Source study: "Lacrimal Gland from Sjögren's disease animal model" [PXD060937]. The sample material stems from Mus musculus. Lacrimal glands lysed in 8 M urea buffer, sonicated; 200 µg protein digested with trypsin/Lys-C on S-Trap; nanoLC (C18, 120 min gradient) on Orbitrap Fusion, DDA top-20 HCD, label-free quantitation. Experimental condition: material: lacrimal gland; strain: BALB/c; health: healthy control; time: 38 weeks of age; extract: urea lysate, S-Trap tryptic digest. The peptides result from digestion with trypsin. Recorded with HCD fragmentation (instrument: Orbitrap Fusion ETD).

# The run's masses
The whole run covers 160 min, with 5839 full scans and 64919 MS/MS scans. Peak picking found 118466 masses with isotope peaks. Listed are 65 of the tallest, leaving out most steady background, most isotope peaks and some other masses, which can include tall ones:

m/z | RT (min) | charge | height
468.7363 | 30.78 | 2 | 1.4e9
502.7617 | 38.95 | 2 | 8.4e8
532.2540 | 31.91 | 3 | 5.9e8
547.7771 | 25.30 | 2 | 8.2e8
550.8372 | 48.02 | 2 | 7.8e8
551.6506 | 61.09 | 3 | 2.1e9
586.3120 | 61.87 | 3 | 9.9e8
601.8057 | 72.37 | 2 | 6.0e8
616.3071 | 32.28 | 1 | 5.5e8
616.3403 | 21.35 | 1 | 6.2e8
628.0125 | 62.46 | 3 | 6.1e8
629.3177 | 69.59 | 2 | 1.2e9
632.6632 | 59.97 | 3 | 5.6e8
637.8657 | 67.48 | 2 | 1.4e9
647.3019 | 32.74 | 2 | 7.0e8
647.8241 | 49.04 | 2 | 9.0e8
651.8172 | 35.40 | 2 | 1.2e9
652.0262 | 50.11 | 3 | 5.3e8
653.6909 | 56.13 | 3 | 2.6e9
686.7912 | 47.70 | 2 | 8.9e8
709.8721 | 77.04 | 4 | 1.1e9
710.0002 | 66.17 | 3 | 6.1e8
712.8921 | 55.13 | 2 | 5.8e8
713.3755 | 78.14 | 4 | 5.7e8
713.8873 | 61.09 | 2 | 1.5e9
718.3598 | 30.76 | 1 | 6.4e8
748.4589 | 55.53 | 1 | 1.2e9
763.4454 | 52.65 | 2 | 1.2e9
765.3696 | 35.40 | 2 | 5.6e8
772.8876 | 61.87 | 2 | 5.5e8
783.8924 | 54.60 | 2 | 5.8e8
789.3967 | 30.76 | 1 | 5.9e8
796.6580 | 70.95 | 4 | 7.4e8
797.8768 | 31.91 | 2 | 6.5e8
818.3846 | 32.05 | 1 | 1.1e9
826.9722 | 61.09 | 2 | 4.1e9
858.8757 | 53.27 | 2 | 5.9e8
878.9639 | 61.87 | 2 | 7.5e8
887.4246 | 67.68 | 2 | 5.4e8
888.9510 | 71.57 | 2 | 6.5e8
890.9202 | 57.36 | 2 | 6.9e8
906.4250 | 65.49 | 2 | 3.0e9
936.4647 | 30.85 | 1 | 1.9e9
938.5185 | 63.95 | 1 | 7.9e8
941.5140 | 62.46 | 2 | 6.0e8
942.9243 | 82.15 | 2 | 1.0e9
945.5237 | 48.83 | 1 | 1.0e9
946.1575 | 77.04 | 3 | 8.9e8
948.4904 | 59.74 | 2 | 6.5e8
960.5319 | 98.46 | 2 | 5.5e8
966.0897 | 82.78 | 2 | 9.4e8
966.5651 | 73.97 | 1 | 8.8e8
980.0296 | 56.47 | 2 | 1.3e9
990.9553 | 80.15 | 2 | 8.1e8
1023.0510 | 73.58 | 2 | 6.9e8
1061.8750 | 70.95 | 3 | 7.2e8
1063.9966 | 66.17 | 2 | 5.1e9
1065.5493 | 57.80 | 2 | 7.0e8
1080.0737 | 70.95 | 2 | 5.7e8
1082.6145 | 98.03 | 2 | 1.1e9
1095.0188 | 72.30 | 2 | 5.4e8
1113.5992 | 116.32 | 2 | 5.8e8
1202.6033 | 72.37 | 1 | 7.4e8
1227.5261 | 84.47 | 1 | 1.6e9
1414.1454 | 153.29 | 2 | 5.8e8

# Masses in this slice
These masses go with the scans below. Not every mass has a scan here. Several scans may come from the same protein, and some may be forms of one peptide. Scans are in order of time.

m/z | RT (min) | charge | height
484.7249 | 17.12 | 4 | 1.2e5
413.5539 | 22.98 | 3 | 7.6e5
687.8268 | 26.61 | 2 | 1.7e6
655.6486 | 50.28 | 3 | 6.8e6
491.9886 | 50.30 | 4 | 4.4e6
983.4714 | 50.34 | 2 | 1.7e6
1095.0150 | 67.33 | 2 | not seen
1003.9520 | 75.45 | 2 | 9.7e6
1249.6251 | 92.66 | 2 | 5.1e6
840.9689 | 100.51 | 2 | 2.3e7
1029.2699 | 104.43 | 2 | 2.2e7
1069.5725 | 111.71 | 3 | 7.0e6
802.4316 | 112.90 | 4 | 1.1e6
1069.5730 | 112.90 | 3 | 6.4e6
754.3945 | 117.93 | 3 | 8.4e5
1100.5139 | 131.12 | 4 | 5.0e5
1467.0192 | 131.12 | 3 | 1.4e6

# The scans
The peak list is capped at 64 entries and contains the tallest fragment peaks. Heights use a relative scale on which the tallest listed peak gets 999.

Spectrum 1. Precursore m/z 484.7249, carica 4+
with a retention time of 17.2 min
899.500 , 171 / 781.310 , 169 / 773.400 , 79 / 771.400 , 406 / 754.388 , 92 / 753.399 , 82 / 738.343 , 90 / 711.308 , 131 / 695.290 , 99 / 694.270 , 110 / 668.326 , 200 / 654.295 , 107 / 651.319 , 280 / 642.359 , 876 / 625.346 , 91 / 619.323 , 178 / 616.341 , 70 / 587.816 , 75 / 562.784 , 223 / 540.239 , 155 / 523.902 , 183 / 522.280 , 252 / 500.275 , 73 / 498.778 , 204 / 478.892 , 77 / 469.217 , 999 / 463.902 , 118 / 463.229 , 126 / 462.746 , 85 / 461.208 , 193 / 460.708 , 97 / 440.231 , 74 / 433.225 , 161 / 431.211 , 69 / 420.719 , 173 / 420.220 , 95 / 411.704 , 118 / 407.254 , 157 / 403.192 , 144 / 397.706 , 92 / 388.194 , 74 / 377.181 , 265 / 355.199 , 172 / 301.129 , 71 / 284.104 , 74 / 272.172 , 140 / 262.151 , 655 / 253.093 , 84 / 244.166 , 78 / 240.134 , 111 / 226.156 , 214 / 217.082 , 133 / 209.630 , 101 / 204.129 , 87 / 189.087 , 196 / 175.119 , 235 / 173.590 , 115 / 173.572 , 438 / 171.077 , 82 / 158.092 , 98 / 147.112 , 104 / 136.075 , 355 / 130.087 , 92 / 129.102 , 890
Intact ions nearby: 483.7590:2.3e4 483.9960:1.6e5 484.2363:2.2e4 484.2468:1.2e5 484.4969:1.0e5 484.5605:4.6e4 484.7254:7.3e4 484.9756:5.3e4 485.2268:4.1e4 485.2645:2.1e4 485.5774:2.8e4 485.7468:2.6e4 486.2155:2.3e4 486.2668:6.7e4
Interpreted peaks:
136.075	immonium Y
158.092	y1-NH3
175.119	y1
204.129	b3^2
262.151	y2
377.181	y3
407.254	b3
522.280	b4
540.239	y4
651.319	b5
654.295	y5
694.270	y6-NH3
711.308	y6
781.310	y7-NH3
Sequence: RLHDEKEETSGNYDSR
Chance of being right: 0.99
Other contenders: none

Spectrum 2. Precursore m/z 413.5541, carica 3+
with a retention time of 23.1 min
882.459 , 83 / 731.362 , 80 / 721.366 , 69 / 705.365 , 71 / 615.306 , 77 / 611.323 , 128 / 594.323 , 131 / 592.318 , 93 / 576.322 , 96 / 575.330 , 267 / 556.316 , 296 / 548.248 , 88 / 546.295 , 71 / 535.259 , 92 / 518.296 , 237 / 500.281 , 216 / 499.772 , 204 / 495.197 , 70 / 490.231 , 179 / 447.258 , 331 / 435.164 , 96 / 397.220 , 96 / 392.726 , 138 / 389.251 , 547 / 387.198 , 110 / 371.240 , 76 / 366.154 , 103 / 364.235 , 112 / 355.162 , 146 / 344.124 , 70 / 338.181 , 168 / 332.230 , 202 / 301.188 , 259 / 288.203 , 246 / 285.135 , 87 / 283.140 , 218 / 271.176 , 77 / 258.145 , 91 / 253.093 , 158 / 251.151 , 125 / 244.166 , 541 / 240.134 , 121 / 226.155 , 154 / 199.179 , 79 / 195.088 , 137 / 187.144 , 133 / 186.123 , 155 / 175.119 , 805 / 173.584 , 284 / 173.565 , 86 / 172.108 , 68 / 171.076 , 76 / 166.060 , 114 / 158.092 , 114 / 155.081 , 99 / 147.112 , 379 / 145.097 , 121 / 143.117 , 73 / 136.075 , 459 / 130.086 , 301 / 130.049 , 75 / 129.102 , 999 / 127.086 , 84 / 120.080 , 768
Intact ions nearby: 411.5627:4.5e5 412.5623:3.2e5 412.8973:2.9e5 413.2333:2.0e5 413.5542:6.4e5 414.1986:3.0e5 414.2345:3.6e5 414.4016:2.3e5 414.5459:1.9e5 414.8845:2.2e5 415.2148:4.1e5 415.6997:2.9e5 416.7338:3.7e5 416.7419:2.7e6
Interpreted peaks:
158.092	y1-NH3
175.119	y1
186.123	y3-H2O^2
199.179	a2
271.176	y2-NH3
288.203	y2
364.235	b3
366.154	int(HGGN)
371.240	y3-H2O
389.251	y3
500.281	y4-H2O
518.296	y4
592.318	b6
721.366	b7
Sequence: LIHGGNEETLR
Chance of being right: 0.95
Other contenders: none

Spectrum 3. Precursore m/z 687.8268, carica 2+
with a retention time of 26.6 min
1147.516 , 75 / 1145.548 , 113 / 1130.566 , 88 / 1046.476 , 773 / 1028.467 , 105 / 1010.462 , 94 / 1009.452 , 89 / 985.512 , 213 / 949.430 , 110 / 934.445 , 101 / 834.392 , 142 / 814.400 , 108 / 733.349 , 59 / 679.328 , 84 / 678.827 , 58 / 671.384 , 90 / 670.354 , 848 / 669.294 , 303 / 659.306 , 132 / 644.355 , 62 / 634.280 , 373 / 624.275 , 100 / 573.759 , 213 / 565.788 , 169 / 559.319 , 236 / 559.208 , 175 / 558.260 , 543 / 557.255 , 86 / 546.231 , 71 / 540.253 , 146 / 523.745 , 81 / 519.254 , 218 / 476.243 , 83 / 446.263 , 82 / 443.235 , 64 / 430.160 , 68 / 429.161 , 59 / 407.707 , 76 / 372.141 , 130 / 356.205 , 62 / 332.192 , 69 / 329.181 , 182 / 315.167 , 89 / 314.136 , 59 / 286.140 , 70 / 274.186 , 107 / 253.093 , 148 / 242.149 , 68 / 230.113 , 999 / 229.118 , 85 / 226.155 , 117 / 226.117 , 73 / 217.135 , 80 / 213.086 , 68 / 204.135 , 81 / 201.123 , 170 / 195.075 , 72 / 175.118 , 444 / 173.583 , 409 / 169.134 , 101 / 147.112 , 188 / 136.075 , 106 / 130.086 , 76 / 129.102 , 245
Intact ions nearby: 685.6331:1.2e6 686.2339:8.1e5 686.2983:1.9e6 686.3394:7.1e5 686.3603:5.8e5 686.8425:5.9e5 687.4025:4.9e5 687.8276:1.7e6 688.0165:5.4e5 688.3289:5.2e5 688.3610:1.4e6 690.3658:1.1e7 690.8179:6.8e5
Interpreted peaks:
129.102	y1-H2O
130.086	y1-NH3
147.112	y1
204.135	y2
213.086	b2-NH3
230.113	b2
314.136	int(PDT)
329.181	b3
519.254	y6
523.745	y11^2
634.280	y7
678.827	parent-H2O^2
679.328	parent-H2O^2 13C
733.349	y8
834.392	y9
949.430	y10
1028.467	y11-H2O
1046.476	y11
1145.548	y12
Sequence: TQVPDTVN[Deamidated]GGNSGK
Chance of being right: 0.99
Other contenders: none

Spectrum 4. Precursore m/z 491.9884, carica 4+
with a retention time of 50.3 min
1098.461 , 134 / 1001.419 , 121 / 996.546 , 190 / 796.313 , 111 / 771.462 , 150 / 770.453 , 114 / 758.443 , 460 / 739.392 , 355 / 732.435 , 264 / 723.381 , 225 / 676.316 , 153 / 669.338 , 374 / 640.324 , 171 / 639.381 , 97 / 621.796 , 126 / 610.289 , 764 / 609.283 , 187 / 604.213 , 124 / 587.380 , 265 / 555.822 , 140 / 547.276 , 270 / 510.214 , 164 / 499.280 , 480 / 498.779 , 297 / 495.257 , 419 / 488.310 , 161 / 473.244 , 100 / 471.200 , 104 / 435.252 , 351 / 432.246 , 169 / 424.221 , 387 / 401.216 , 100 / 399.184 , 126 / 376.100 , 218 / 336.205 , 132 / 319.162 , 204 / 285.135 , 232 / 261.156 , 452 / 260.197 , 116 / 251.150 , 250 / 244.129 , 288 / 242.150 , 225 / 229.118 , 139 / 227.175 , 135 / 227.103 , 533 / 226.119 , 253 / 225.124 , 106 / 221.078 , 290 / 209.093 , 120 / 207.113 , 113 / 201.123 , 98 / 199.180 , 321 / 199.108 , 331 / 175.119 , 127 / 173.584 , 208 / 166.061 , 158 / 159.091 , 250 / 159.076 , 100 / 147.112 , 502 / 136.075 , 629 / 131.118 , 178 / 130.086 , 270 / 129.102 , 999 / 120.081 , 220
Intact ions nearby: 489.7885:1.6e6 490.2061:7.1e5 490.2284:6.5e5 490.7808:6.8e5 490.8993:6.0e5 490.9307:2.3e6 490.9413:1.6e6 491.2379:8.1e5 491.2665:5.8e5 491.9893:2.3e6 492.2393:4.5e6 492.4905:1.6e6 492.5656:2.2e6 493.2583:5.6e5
Interpreted peaks:
120.081	immonium F
129.102	y1-H2O
130.086	y1-NH3
136.075	immonium Y
147.112	y1
225.124	b2-NH3
242.150	b2
244.129	y2-NH3
261.156	y2
376.100	int(PEC[Methylthio])
424.221	y3
495.257	y4
604.213	int(PEC[Methylthio]LD)
610.289	y5
621.796	b10^2
640.324	b5
669.338	b11-H2O^2
723.381	y6
739.392	b6
1001.419	y8
1098.461	y9
Sequence: LQFHNVKPEC[Methylthio]LDAYNK
Chance of being right: 0.99
Other contenders: none

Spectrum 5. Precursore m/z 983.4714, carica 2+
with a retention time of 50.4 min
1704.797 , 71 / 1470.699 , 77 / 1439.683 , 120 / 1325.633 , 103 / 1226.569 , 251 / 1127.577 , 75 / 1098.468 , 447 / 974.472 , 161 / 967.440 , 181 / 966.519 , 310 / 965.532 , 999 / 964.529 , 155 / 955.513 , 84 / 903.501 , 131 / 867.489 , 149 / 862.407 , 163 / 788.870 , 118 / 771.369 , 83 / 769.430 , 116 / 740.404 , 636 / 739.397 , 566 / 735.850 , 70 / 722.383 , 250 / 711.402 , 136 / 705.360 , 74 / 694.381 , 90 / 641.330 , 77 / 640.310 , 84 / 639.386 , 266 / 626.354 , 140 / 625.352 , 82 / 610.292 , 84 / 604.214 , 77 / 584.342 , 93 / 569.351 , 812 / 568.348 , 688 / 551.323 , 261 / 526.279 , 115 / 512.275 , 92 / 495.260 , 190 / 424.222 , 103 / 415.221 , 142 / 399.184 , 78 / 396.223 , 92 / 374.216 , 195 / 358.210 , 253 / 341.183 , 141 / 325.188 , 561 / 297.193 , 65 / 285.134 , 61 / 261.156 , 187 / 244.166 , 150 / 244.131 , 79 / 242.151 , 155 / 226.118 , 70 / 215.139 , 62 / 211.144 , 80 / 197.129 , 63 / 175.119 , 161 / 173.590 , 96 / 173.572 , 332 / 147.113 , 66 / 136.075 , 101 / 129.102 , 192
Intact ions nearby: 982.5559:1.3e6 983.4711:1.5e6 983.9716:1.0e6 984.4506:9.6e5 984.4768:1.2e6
Interpreted peaks:
129.102	y1-H2O
136.075	immonium Y
147.113	y1
242.151	b2
244.131	y2-NH3
261.156	y2
424.222	y3
495.260	y4
526.279	b4
604.214	int(PEC[Methylthio]LD)
610.292	y5
705.360	y6-H2O
711.402	a6
735.850	b12^2
739.397	b6
740.404	b6 13C
771.369	b13^2
788.870	y13^2
862.407	y14^2
867.489	b7
964.529	b8
965.532	b8 13C
974.472	parent-NH3^2
1098.468	y9
1226.569	y10
1325.633	y11
1439.683	y12
1470.699	b12
1704.797	b14
Sequence: LQFHNVKPEC[Methylthio]LDAYNK isolated at M+1
Chance of being right: 0.99
Other contenders: none

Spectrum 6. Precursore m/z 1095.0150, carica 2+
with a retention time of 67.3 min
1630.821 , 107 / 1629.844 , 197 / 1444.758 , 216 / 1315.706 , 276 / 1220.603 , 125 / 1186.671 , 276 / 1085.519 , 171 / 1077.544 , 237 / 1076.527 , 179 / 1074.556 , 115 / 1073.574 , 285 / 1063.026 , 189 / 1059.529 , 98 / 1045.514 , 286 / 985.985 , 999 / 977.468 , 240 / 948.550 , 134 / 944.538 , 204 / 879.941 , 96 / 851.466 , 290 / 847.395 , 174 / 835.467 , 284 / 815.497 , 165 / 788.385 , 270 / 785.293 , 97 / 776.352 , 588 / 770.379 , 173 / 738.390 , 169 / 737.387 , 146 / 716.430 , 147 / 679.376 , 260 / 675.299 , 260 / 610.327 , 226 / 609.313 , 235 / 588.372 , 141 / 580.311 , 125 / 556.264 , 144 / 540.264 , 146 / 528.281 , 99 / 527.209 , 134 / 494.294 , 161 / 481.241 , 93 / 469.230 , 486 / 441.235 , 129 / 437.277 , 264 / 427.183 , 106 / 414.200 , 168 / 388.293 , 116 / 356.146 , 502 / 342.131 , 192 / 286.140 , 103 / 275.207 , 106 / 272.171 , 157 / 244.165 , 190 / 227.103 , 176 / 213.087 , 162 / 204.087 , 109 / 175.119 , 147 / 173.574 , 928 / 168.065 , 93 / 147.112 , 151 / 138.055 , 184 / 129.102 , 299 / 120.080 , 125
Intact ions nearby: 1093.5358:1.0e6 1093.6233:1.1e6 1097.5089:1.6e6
Interpreted peaks:
129.102	y1-H2O
147.112	y1
275.207	y2
342.131	int(PDE)
388.293	y3
527.209	int(PDEGQ)
528.281	y9-H2O^2
588.372	y5
716.430	y6
815.497	y7
879.941	y15^2
944.538	y8
977.468	y17-NH3^2
985.985	y17^2
1073.574	y9
1186.671	y10
1315.706	y11
1444.758	y12
1629.844	y14
Sequence: MSPDEGQEELEEVQAELKK
Chance of being right: 0.99
Other contenders: none

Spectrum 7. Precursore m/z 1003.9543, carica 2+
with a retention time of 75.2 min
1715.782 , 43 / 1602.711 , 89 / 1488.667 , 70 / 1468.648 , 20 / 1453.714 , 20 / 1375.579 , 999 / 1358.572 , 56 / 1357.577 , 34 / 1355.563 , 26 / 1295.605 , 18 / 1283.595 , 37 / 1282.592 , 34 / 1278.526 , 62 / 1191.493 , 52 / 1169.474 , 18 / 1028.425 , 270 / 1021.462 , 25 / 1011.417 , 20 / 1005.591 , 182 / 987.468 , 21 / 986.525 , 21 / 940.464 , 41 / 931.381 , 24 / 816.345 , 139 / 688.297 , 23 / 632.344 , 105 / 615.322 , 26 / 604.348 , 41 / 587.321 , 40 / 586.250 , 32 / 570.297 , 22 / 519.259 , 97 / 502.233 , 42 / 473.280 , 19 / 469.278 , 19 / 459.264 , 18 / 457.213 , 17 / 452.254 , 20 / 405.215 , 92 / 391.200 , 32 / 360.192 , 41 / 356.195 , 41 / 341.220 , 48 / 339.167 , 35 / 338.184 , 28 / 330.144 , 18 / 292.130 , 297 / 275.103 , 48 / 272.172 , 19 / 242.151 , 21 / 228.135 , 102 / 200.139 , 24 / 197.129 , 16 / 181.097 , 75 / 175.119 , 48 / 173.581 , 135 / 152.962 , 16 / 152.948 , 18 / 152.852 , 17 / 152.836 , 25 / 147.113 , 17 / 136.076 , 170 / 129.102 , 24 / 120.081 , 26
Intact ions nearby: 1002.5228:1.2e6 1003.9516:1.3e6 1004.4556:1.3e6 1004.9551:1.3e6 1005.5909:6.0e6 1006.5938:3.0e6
Interpreted peaks:
136.076	immonium Y
175.119	y1
200.139	int(LN-CO)
228.135	int(LN)
242.151	int(QL)
275.103	b2-NH3
292.130	b2
338.184	y2
341.220	int(LNL)
356.195	int(QLN)
405.215	b3
469.278	int(QLNL)
502.233	b4-NH3
519.259	b4
586.250	y4
604.348	a5
615.322	b5-NH3
632.344	b5
688.297	y11^2
816.345	y6
931.381	y7
1011.417	y8-NH3
1028.425	y8
1191.493	y9
1278.526	y10
1357.577	y11-H2O
1358.572	y11-NH3
1375.579	y11
1488.667	y12
1602.711	y13
1715.782	y14
Sequence: YQLNLPSYPDTEC[Methylthio]VYR
Chance of being right: 0.99
Other contenders: none

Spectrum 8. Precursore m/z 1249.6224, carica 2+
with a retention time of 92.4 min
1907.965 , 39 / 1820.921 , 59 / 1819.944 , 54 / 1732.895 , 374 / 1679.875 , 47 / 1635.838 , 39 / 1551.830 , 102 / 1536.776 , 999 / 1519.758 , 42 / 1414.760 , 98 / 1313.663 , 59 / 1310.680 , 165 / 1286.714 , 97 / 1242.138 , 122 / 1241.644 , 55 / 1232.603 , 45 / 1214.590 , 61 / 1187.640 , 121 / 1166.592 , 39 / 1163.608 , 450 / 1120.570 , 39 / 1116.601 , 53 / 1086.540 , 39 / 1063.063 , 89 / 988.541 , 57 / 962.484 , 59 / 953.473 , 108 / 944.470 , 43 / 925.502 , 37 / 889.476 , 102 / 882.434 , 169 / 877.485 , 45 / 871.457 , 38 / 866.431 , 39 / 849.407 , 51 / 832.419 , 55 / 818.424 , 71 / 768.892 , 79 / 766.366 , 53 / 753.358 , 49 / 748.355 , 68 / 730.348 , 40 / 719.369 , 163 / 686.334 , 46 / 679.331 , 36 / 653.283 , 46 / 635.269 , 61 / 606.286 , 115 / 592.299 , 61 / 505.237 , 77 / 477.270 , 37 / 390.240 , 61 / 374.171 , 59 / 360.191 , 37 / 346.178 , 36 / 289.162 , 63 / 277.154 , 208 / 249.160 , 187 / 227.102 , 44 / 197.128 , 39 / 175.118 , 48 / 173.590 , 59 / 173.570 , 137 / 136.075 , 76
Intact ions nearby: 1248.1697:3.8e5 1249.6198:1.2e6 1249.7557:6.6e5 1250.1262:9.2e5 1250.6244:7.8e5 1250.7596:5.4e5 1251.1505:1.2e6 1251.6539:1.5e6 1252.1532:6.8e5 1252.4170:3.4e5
Interpreted peaks:
136.075	immonium Y
175.118	y1
197.128	int(PV)
227.102	int(PE)
249.160	a2
277.154	b2
289.162	y2
374.171	int(PEF)
390.240	b3
477.270	b4
505.237	y4
592.299	b5
606.286	y5
679.331	b6
719.369	y6
748.355	b7-H2O
766.366	b7
768.892	y13^2
818.424	y14^2
882.434	y7
944.470	b9-H2O
953.473	y8
962.484	b9
1163.608	y10
1310.680	y11
1519.758	y13-NH3
1536.776	y13
1635.838	y14
1732.895	y15
Sequence: YILSDSSPVPEFPLAYLTSENR
Chance of being right: 0.99
Other contenders: none

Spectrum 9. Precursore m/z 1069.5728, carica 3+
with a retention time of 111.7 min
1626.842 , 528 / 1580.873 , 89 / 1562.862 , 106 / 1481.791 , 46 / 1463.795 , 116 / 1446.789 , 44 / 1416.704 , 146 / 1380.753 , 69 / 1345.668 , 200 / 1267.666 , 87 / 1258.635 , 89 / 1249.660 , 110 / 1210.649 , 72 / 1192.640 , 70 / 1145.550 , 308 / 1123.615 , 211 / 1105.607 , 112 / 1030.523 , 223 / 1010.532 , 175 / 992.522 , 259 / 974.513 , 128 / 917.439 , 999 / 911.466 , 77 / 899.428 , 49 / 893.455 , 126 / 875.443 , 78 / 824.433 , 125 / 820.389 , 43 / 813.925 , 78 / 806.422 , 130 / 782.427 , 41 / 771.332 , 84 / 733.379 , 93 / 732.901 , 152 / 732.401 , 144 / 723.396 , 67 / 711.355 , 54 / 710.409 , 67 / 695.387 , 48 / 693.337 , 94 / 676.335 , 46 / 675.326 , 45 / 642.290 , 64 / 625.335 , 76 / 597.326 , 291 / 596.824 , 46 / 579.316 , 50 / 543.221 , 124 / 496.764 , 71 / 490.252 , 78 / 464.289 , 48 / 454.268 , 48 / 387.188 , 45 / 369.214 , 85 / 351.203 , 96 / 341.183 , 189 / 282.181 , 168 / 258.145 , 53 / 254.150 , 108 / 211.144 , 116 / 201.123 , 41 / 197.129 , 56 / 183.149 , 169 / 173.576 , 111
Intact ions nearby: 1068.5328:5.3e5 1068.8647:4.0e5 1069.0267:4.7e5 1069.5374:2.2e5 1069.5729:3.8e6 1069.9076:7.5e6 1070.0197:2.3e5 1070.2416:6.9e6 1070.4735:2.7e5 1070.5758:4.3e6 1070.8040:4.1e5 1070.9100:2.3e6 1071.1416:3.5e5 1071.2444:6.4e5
Interpreted peaks:
183.149	int(PI-CO)
197.129	int(VP)
201.123	int(SI)
211.144	int(PI)
258.145	y2-H2O
282.181	int(PIA)
369.214	int(PIAS)
387.188	int(ASID)
490.252	y4
496.764	b9-H2O^2
543.221	int(PSGWD)
596.824	b11-H2O^2
597.326	int(PIASID)
625.335	b12-H2O^2
642.290	int(PSGWDV)
676.335	y5
693.337	b6-H2O
695.387	int(PFHSIL)
711.355	b6
732.401	b14-H2O^2
732.901	b14-H2O^2 13C
806.422	b7-H2O
813.925	y15^2
820.389	y7
824.433	b7
893.455	b8-H2O
899.428	y8-H2O
911.466	b8
917.439	y8
992.522	b9-H2O
1010.532	b9
1030.523	y9
1105.607	b10-H2O
1123.615	b10
1145.550	y10
1192.640	b11-H2O
1210.649	b11
1249.660	b12-H2O
1258.635	y11
1267.666	b12
1345.668	y12
1380.753	b13
1416.704	y13
1463.795	b14-H2O
1481.791	b14
1562.862	b15-H2O
1580.873	b15
1626.842	y15
Sequence: EPFHSILSVLSGLTVPIASIDIPSGWDVEK
Chance of being right: 0.99
Other contenders: none

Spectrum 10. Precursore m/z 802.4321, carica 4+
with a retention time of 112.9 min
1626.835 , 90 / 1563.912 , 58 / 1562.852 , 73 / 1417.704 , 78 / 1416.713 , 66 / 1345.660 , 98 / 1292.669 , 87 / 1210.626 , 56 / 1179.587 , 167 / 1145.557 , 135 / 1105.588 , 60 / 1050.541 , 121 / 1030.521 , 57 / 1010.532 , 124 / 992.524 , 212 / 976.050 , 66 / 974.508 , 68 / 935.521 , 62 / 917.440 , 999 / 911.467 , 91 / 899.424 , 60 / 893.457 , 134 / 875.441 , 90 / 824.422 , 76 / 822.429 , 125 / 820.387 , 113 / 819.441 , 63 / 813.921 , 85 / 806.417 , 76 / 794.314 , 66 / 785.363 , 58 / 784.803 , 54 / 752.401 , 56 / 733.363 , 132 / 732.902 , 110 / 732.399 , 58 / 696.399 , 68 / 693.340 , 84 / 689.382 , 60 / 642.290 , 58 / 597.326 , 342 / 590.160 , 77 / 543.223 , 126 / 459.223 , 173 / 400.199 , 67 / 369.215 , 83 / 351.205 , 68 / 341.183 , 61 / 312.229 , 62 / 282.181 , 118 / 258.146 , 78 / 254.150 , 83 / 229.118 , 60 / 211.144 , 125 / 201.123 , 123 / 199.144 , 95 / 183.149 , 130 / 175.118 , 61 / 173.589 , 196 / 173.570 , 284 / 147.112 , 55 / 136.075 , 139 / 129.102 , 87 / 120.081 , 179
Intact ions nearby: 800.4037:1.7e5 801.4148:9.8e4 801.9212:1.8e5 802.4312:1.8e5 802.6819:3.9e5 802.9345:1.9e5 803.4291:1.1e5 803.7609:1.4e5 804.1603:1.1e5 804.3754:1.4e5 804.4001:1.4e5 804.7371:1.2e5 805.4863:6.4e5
Same neutral mass as scan 9, in a different charge state. Recurring here: that scan's y7, y8, y9, y10, y12, y13, y15 and y15^2.
Interpreted peaks:
120.081	immonium F
129.102	y1-H2O
147.112	y1
183.149	int(PI-CO)
201.123	int(SI)
211.144	int(PI)
229.118	int(ID)
258.146	y2-H2O
282.181	int(PIA)
369.215	int(PIAS)
459.223	y8^2
543.223	int(PSGWD)
597.326	int(PIASID)
642.290	int(PSGWDV)
693.340	b6-H2O
732.399	b14-H2O^2
733.363	y6
806.417	b7-H2O
813.921	y15^2
820.387	y7
824.422	b7
893.457	b8-H2O
899.424	y8-H2O
911.467	b8
917.440	y8
992.524	b9-H2O
1010.532	b9
1030.521	y9
1105.588	b10-H2O
1145.557	y10
1210.626	b11
1345.660	y12
1416.713	y13
1562.852	b15-H2O
1626.835	y15
Sequence: EPFHSILSVLSGLTVPIASIDIPSGWDVEK
Chance of being right: 0.90
Other contenders: none

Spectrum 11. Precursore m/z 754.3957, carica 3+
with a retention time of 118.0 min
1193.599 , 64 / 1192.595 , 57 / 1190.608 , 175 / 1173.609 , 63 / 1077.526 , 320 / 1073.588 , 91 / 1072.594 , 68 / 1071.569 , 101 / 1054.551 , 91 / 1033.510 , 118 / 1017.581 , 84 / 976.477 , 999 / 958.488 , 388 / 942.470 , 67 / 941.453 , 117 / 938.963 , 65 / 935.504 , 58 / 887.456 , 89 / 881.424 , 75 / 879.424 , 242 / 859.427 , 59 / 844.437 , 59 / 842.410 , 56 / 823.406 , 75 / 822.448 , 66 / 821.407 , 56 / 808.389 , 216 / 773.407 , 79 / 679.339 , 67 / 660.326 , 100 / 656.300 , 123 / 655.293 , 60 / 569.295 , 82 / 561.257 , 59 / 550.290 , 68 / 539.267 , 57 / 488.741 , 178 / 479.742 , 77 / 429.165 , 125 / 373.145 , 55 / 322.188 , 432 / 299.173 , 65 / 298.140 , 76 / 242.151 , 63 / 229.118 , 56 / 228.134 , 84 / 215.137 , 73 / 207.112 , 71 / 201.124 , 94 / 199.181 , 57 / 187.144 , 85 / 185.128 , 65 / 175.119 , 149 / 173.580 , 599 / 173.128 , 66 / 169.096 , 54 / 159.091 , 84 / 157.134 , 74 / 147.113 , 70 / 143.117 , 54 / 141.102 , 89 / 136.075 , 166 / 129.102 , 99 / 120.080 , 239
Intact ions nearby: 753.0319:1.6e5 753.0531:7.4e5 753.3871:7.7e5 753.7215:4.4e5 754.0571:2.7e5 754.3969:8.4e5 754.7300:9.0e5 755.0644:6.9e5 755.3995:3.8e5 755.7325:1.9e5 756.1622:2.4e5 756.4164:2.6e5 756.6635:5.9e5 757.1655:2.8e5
Interpreted peaks:
120.080	immonium F
129.102	a2
141.102	int(PA-CO)
157.134	int(AL-CO)
169.096	int(PA)
175.119	y1
185.128	int(AL)
201.124	int(LD-CO)
228.134	int(IN)
229.118	int(LD)
242.151	int(LQ)
298.140	int(PAE)
299.173	int(INA)
322.188	y2
479.742	y8-H2O^2
488.741	y8^2
539.267	y9^2
655.293	int(PAEELD)
660.326	b6
679.339	y5
773.407	b7
808.389	y6
879.424	y7
887.456	b8
941.453	b9-NH3
958.488	b9
976.477	y8
1054.551	b10-NH3
1071.569	b10
1077.526	y9
1190.608	y10
Sequence: VGC[Methylthio]LQLINALITPAEELDFR
Chance of being right: 0.99
Other contenders: none

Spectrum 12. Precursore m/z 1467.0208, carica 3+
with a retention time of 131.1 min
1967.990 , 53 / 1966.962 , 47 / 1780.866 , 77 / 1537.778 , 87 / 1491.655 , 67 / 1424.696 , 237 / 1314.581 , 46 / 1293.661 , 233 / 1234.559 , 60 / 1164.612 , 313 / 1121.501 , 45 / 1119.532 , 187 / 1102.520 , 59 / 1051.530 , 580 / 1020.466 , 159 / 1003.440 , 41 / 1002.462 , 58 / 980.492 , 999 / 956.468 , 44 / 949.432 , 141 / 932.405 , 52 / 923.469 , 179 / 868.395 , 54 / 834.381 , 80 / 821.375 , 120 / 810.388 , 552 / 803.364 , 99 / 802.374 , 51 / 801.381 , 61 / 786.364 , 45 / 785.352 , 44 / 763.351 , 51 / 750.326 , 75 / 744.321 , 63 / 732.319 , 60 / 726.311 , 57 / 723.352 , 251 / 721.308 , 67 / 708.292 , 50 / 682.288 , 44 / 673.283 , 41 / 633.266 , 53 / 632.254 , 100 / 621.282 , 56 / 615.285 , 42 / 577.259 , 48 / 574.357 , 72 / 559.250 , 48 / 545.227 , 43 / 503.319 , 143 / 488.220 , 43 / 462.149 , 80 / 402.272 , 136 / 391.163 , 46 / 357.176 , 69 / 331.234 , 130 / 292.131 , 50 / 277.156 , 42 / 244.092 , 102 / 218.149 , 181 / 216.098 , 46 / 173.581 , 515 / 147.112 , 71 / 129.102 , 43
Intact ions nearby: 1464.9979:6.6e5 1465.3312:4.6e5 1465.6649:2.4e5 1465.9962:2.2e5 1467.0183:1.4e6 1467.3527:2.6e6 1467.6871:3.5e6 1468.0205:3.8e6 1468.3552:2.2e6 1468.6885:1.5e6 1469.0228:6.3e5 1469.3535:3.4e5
Interpreted peaks:
129.102	y1-H2O
147.112	y1
216.098	int(SQ)
218.149	y2
244.092	int(DQ)
277.156	b2
292.131	int(YQ)
331.234	y3
357.176	int(DQL)
391.163	int(FNE)
402.272	y4
488.220	int(DQLM)
503.319	y5
574.357	y6
621.282	b5
723.352	y7
732.319	b6-H2O
750.326	b6
803.364	b7-H2O
810.388	y8
821.375	b7
923.469	y9
932.405	b8-NH3
949.432	b8
980.492	y10
1002.462	b9-H2O
1003.440	b9-NH3
1020.466	b9
1051.530	y11
1119.532	b10
1164.612	y12
1234.559	b11
1293.661	y13
1424.696	y14
1491.655	b13
1537.778	y15
1780.866	y17
1966.962	y19
Sequence: YLSQEEAQAVDQELFNEYQFSVDQLMELAGLSC[Methylthio]ATAIAK
Chance of being right: 0.99
Other contenders: none

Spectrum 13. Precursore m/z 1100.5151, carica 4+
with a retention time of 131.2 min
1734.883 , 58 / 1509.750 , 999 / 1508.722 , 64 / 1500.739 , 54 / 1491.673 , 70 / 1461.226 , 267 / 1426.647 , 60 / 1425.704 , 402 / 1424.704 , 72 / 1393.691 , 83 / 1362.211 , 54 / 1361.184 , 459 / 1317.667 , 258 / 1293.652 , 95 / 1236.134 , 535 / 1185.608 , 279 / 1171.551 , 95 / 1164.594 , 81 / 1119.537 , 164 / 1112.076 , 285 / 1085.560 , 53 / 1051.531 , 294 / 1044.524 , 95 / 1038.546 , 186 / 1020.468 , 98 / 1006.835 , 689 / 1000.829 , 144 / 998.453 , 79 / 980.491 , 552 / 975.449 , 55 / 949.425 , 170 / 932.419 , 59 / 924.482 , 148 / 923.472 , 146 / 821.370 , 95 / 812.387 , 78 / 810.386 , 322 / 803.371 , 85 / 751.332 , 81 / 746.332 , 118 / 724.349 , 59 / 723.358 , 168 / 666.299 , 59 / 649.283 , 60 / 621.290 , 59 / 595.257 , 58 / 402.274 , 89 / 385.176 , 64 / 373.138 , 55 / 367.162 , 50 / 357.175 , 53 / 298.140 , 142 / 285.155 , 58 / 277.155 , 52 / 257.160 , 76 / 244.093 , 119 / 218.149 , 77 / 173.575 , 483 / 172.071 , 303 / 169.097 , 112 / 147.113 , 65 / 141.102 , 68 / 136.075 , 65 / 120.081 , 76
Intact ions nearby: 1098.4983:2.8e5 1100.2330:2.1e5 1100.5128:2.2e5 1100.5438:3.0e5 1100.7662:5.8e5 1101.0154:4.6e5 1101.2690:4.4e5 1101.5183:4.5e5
Same neutral mass as scan 12, at another charge and at about the same time. The peaks in common include that scan's y7, y8, y9, y10, y11, y12, y13 and y14.
Interpreted peaks:
120.081	immonium F
136.075	immonium Y
147.113	y1
218.149	y2
277.155	b2
357.175	int(DQL)
373.138	int(DQE)
402.274	y4
621.290	b5
723.358	y7
803.371	b7-H2O
810.386	y8
821.370	b7
923.472	y9
924.482	y9 13C
949.425	b8
980.491	y10
1020.468	b9
1051.531	y11
1119.537	b10
1164.594	y12
1293.652	y13
1424.704	y14
1491.673	b13
Sequence: YLSQEEAQAVDQELFNEYQFSVDQLMELAGLSC[Methylthio]ATAIAK
Chance of being right: 0.90
Other contenders: none

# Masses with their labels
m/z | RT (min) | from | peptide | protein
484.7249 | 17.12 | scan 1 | RLHDEKEETSGNYDSR | Diaph1
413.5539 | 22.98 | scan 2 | LIHGGNEETLR | Cpt2
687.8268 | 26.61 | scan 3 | TQVPDTVN[Deamidated]GGNSGK | Rab27b
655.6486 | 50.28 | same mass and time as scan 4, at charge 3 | LQFHNVKPEC[Methylthio]LDAYNK | Nipsnap2
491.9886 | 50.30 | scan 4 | LQFHNVKPEC[Methylthio]LDAYNK | Nipsnap2
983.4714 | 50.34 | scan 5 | LQFHNVKPEC[Methylthio]LDAYNK isolated at M+1 | Nipsnap2
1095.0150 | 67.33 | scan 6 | MSPDEGQEELEEVQAELKK | Tmem165
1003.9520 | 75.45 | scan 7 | YQLNLPSYPDTEC[Methylthio]VYR | Naxe
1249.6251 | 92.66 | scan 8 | YILSDSSPVPEFPLAYLTSENR | Cpt2
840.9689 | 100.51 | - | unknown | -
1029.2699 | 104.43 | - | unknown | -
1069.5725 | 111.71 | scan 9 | EPFHSILSVLSGLTVPIASIDIPSGWDVEK | Naxe
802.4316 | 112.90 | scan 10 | EPFHSILSVLSGLTVPIASIDIPSGWDVEK | Naxe
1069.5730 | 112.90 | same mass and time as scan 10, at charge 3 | EPFHSILSVLSGLTVPIASIDIPSGWDVEK | Naxe
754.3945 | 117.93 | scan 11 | VGC[Methylthio]LQLINALITPAEELDFR | Diaph1
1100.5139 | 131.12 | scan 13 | YLSQEEAQAVDQELFNEYQFSVDQLMELAGLSC[Methylthio]ATAIAK | Naxe
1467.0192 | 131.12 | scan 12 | YLSQEEAQAVDQELFNEYQFSVDQLMELAGLSC[Methylthio]ATAIAK | Naxe

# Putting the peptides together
- Scans 1 and 11: 2 peptides of Protein diaphanous homolog 1 (Diaph1, O08808). These scans cover residues 188-203 and 303-322 of its 1255 residues.
- Scans 2 and 8: 2 peptides of Carnitine O-palmitoyltransferase 2, mitochondrial (Cpt2, P52825). These scans cover residues 275-296 and 306-316 of its 658 residues.
- Scans 7, 9, 10, 12 and 13: 3 peptides of NAD(P)H-hydrate epimerase (Naxe, Q8K4Z3). These scans cover residues 53-91, 192-221 and 265-280 of its 282 residues.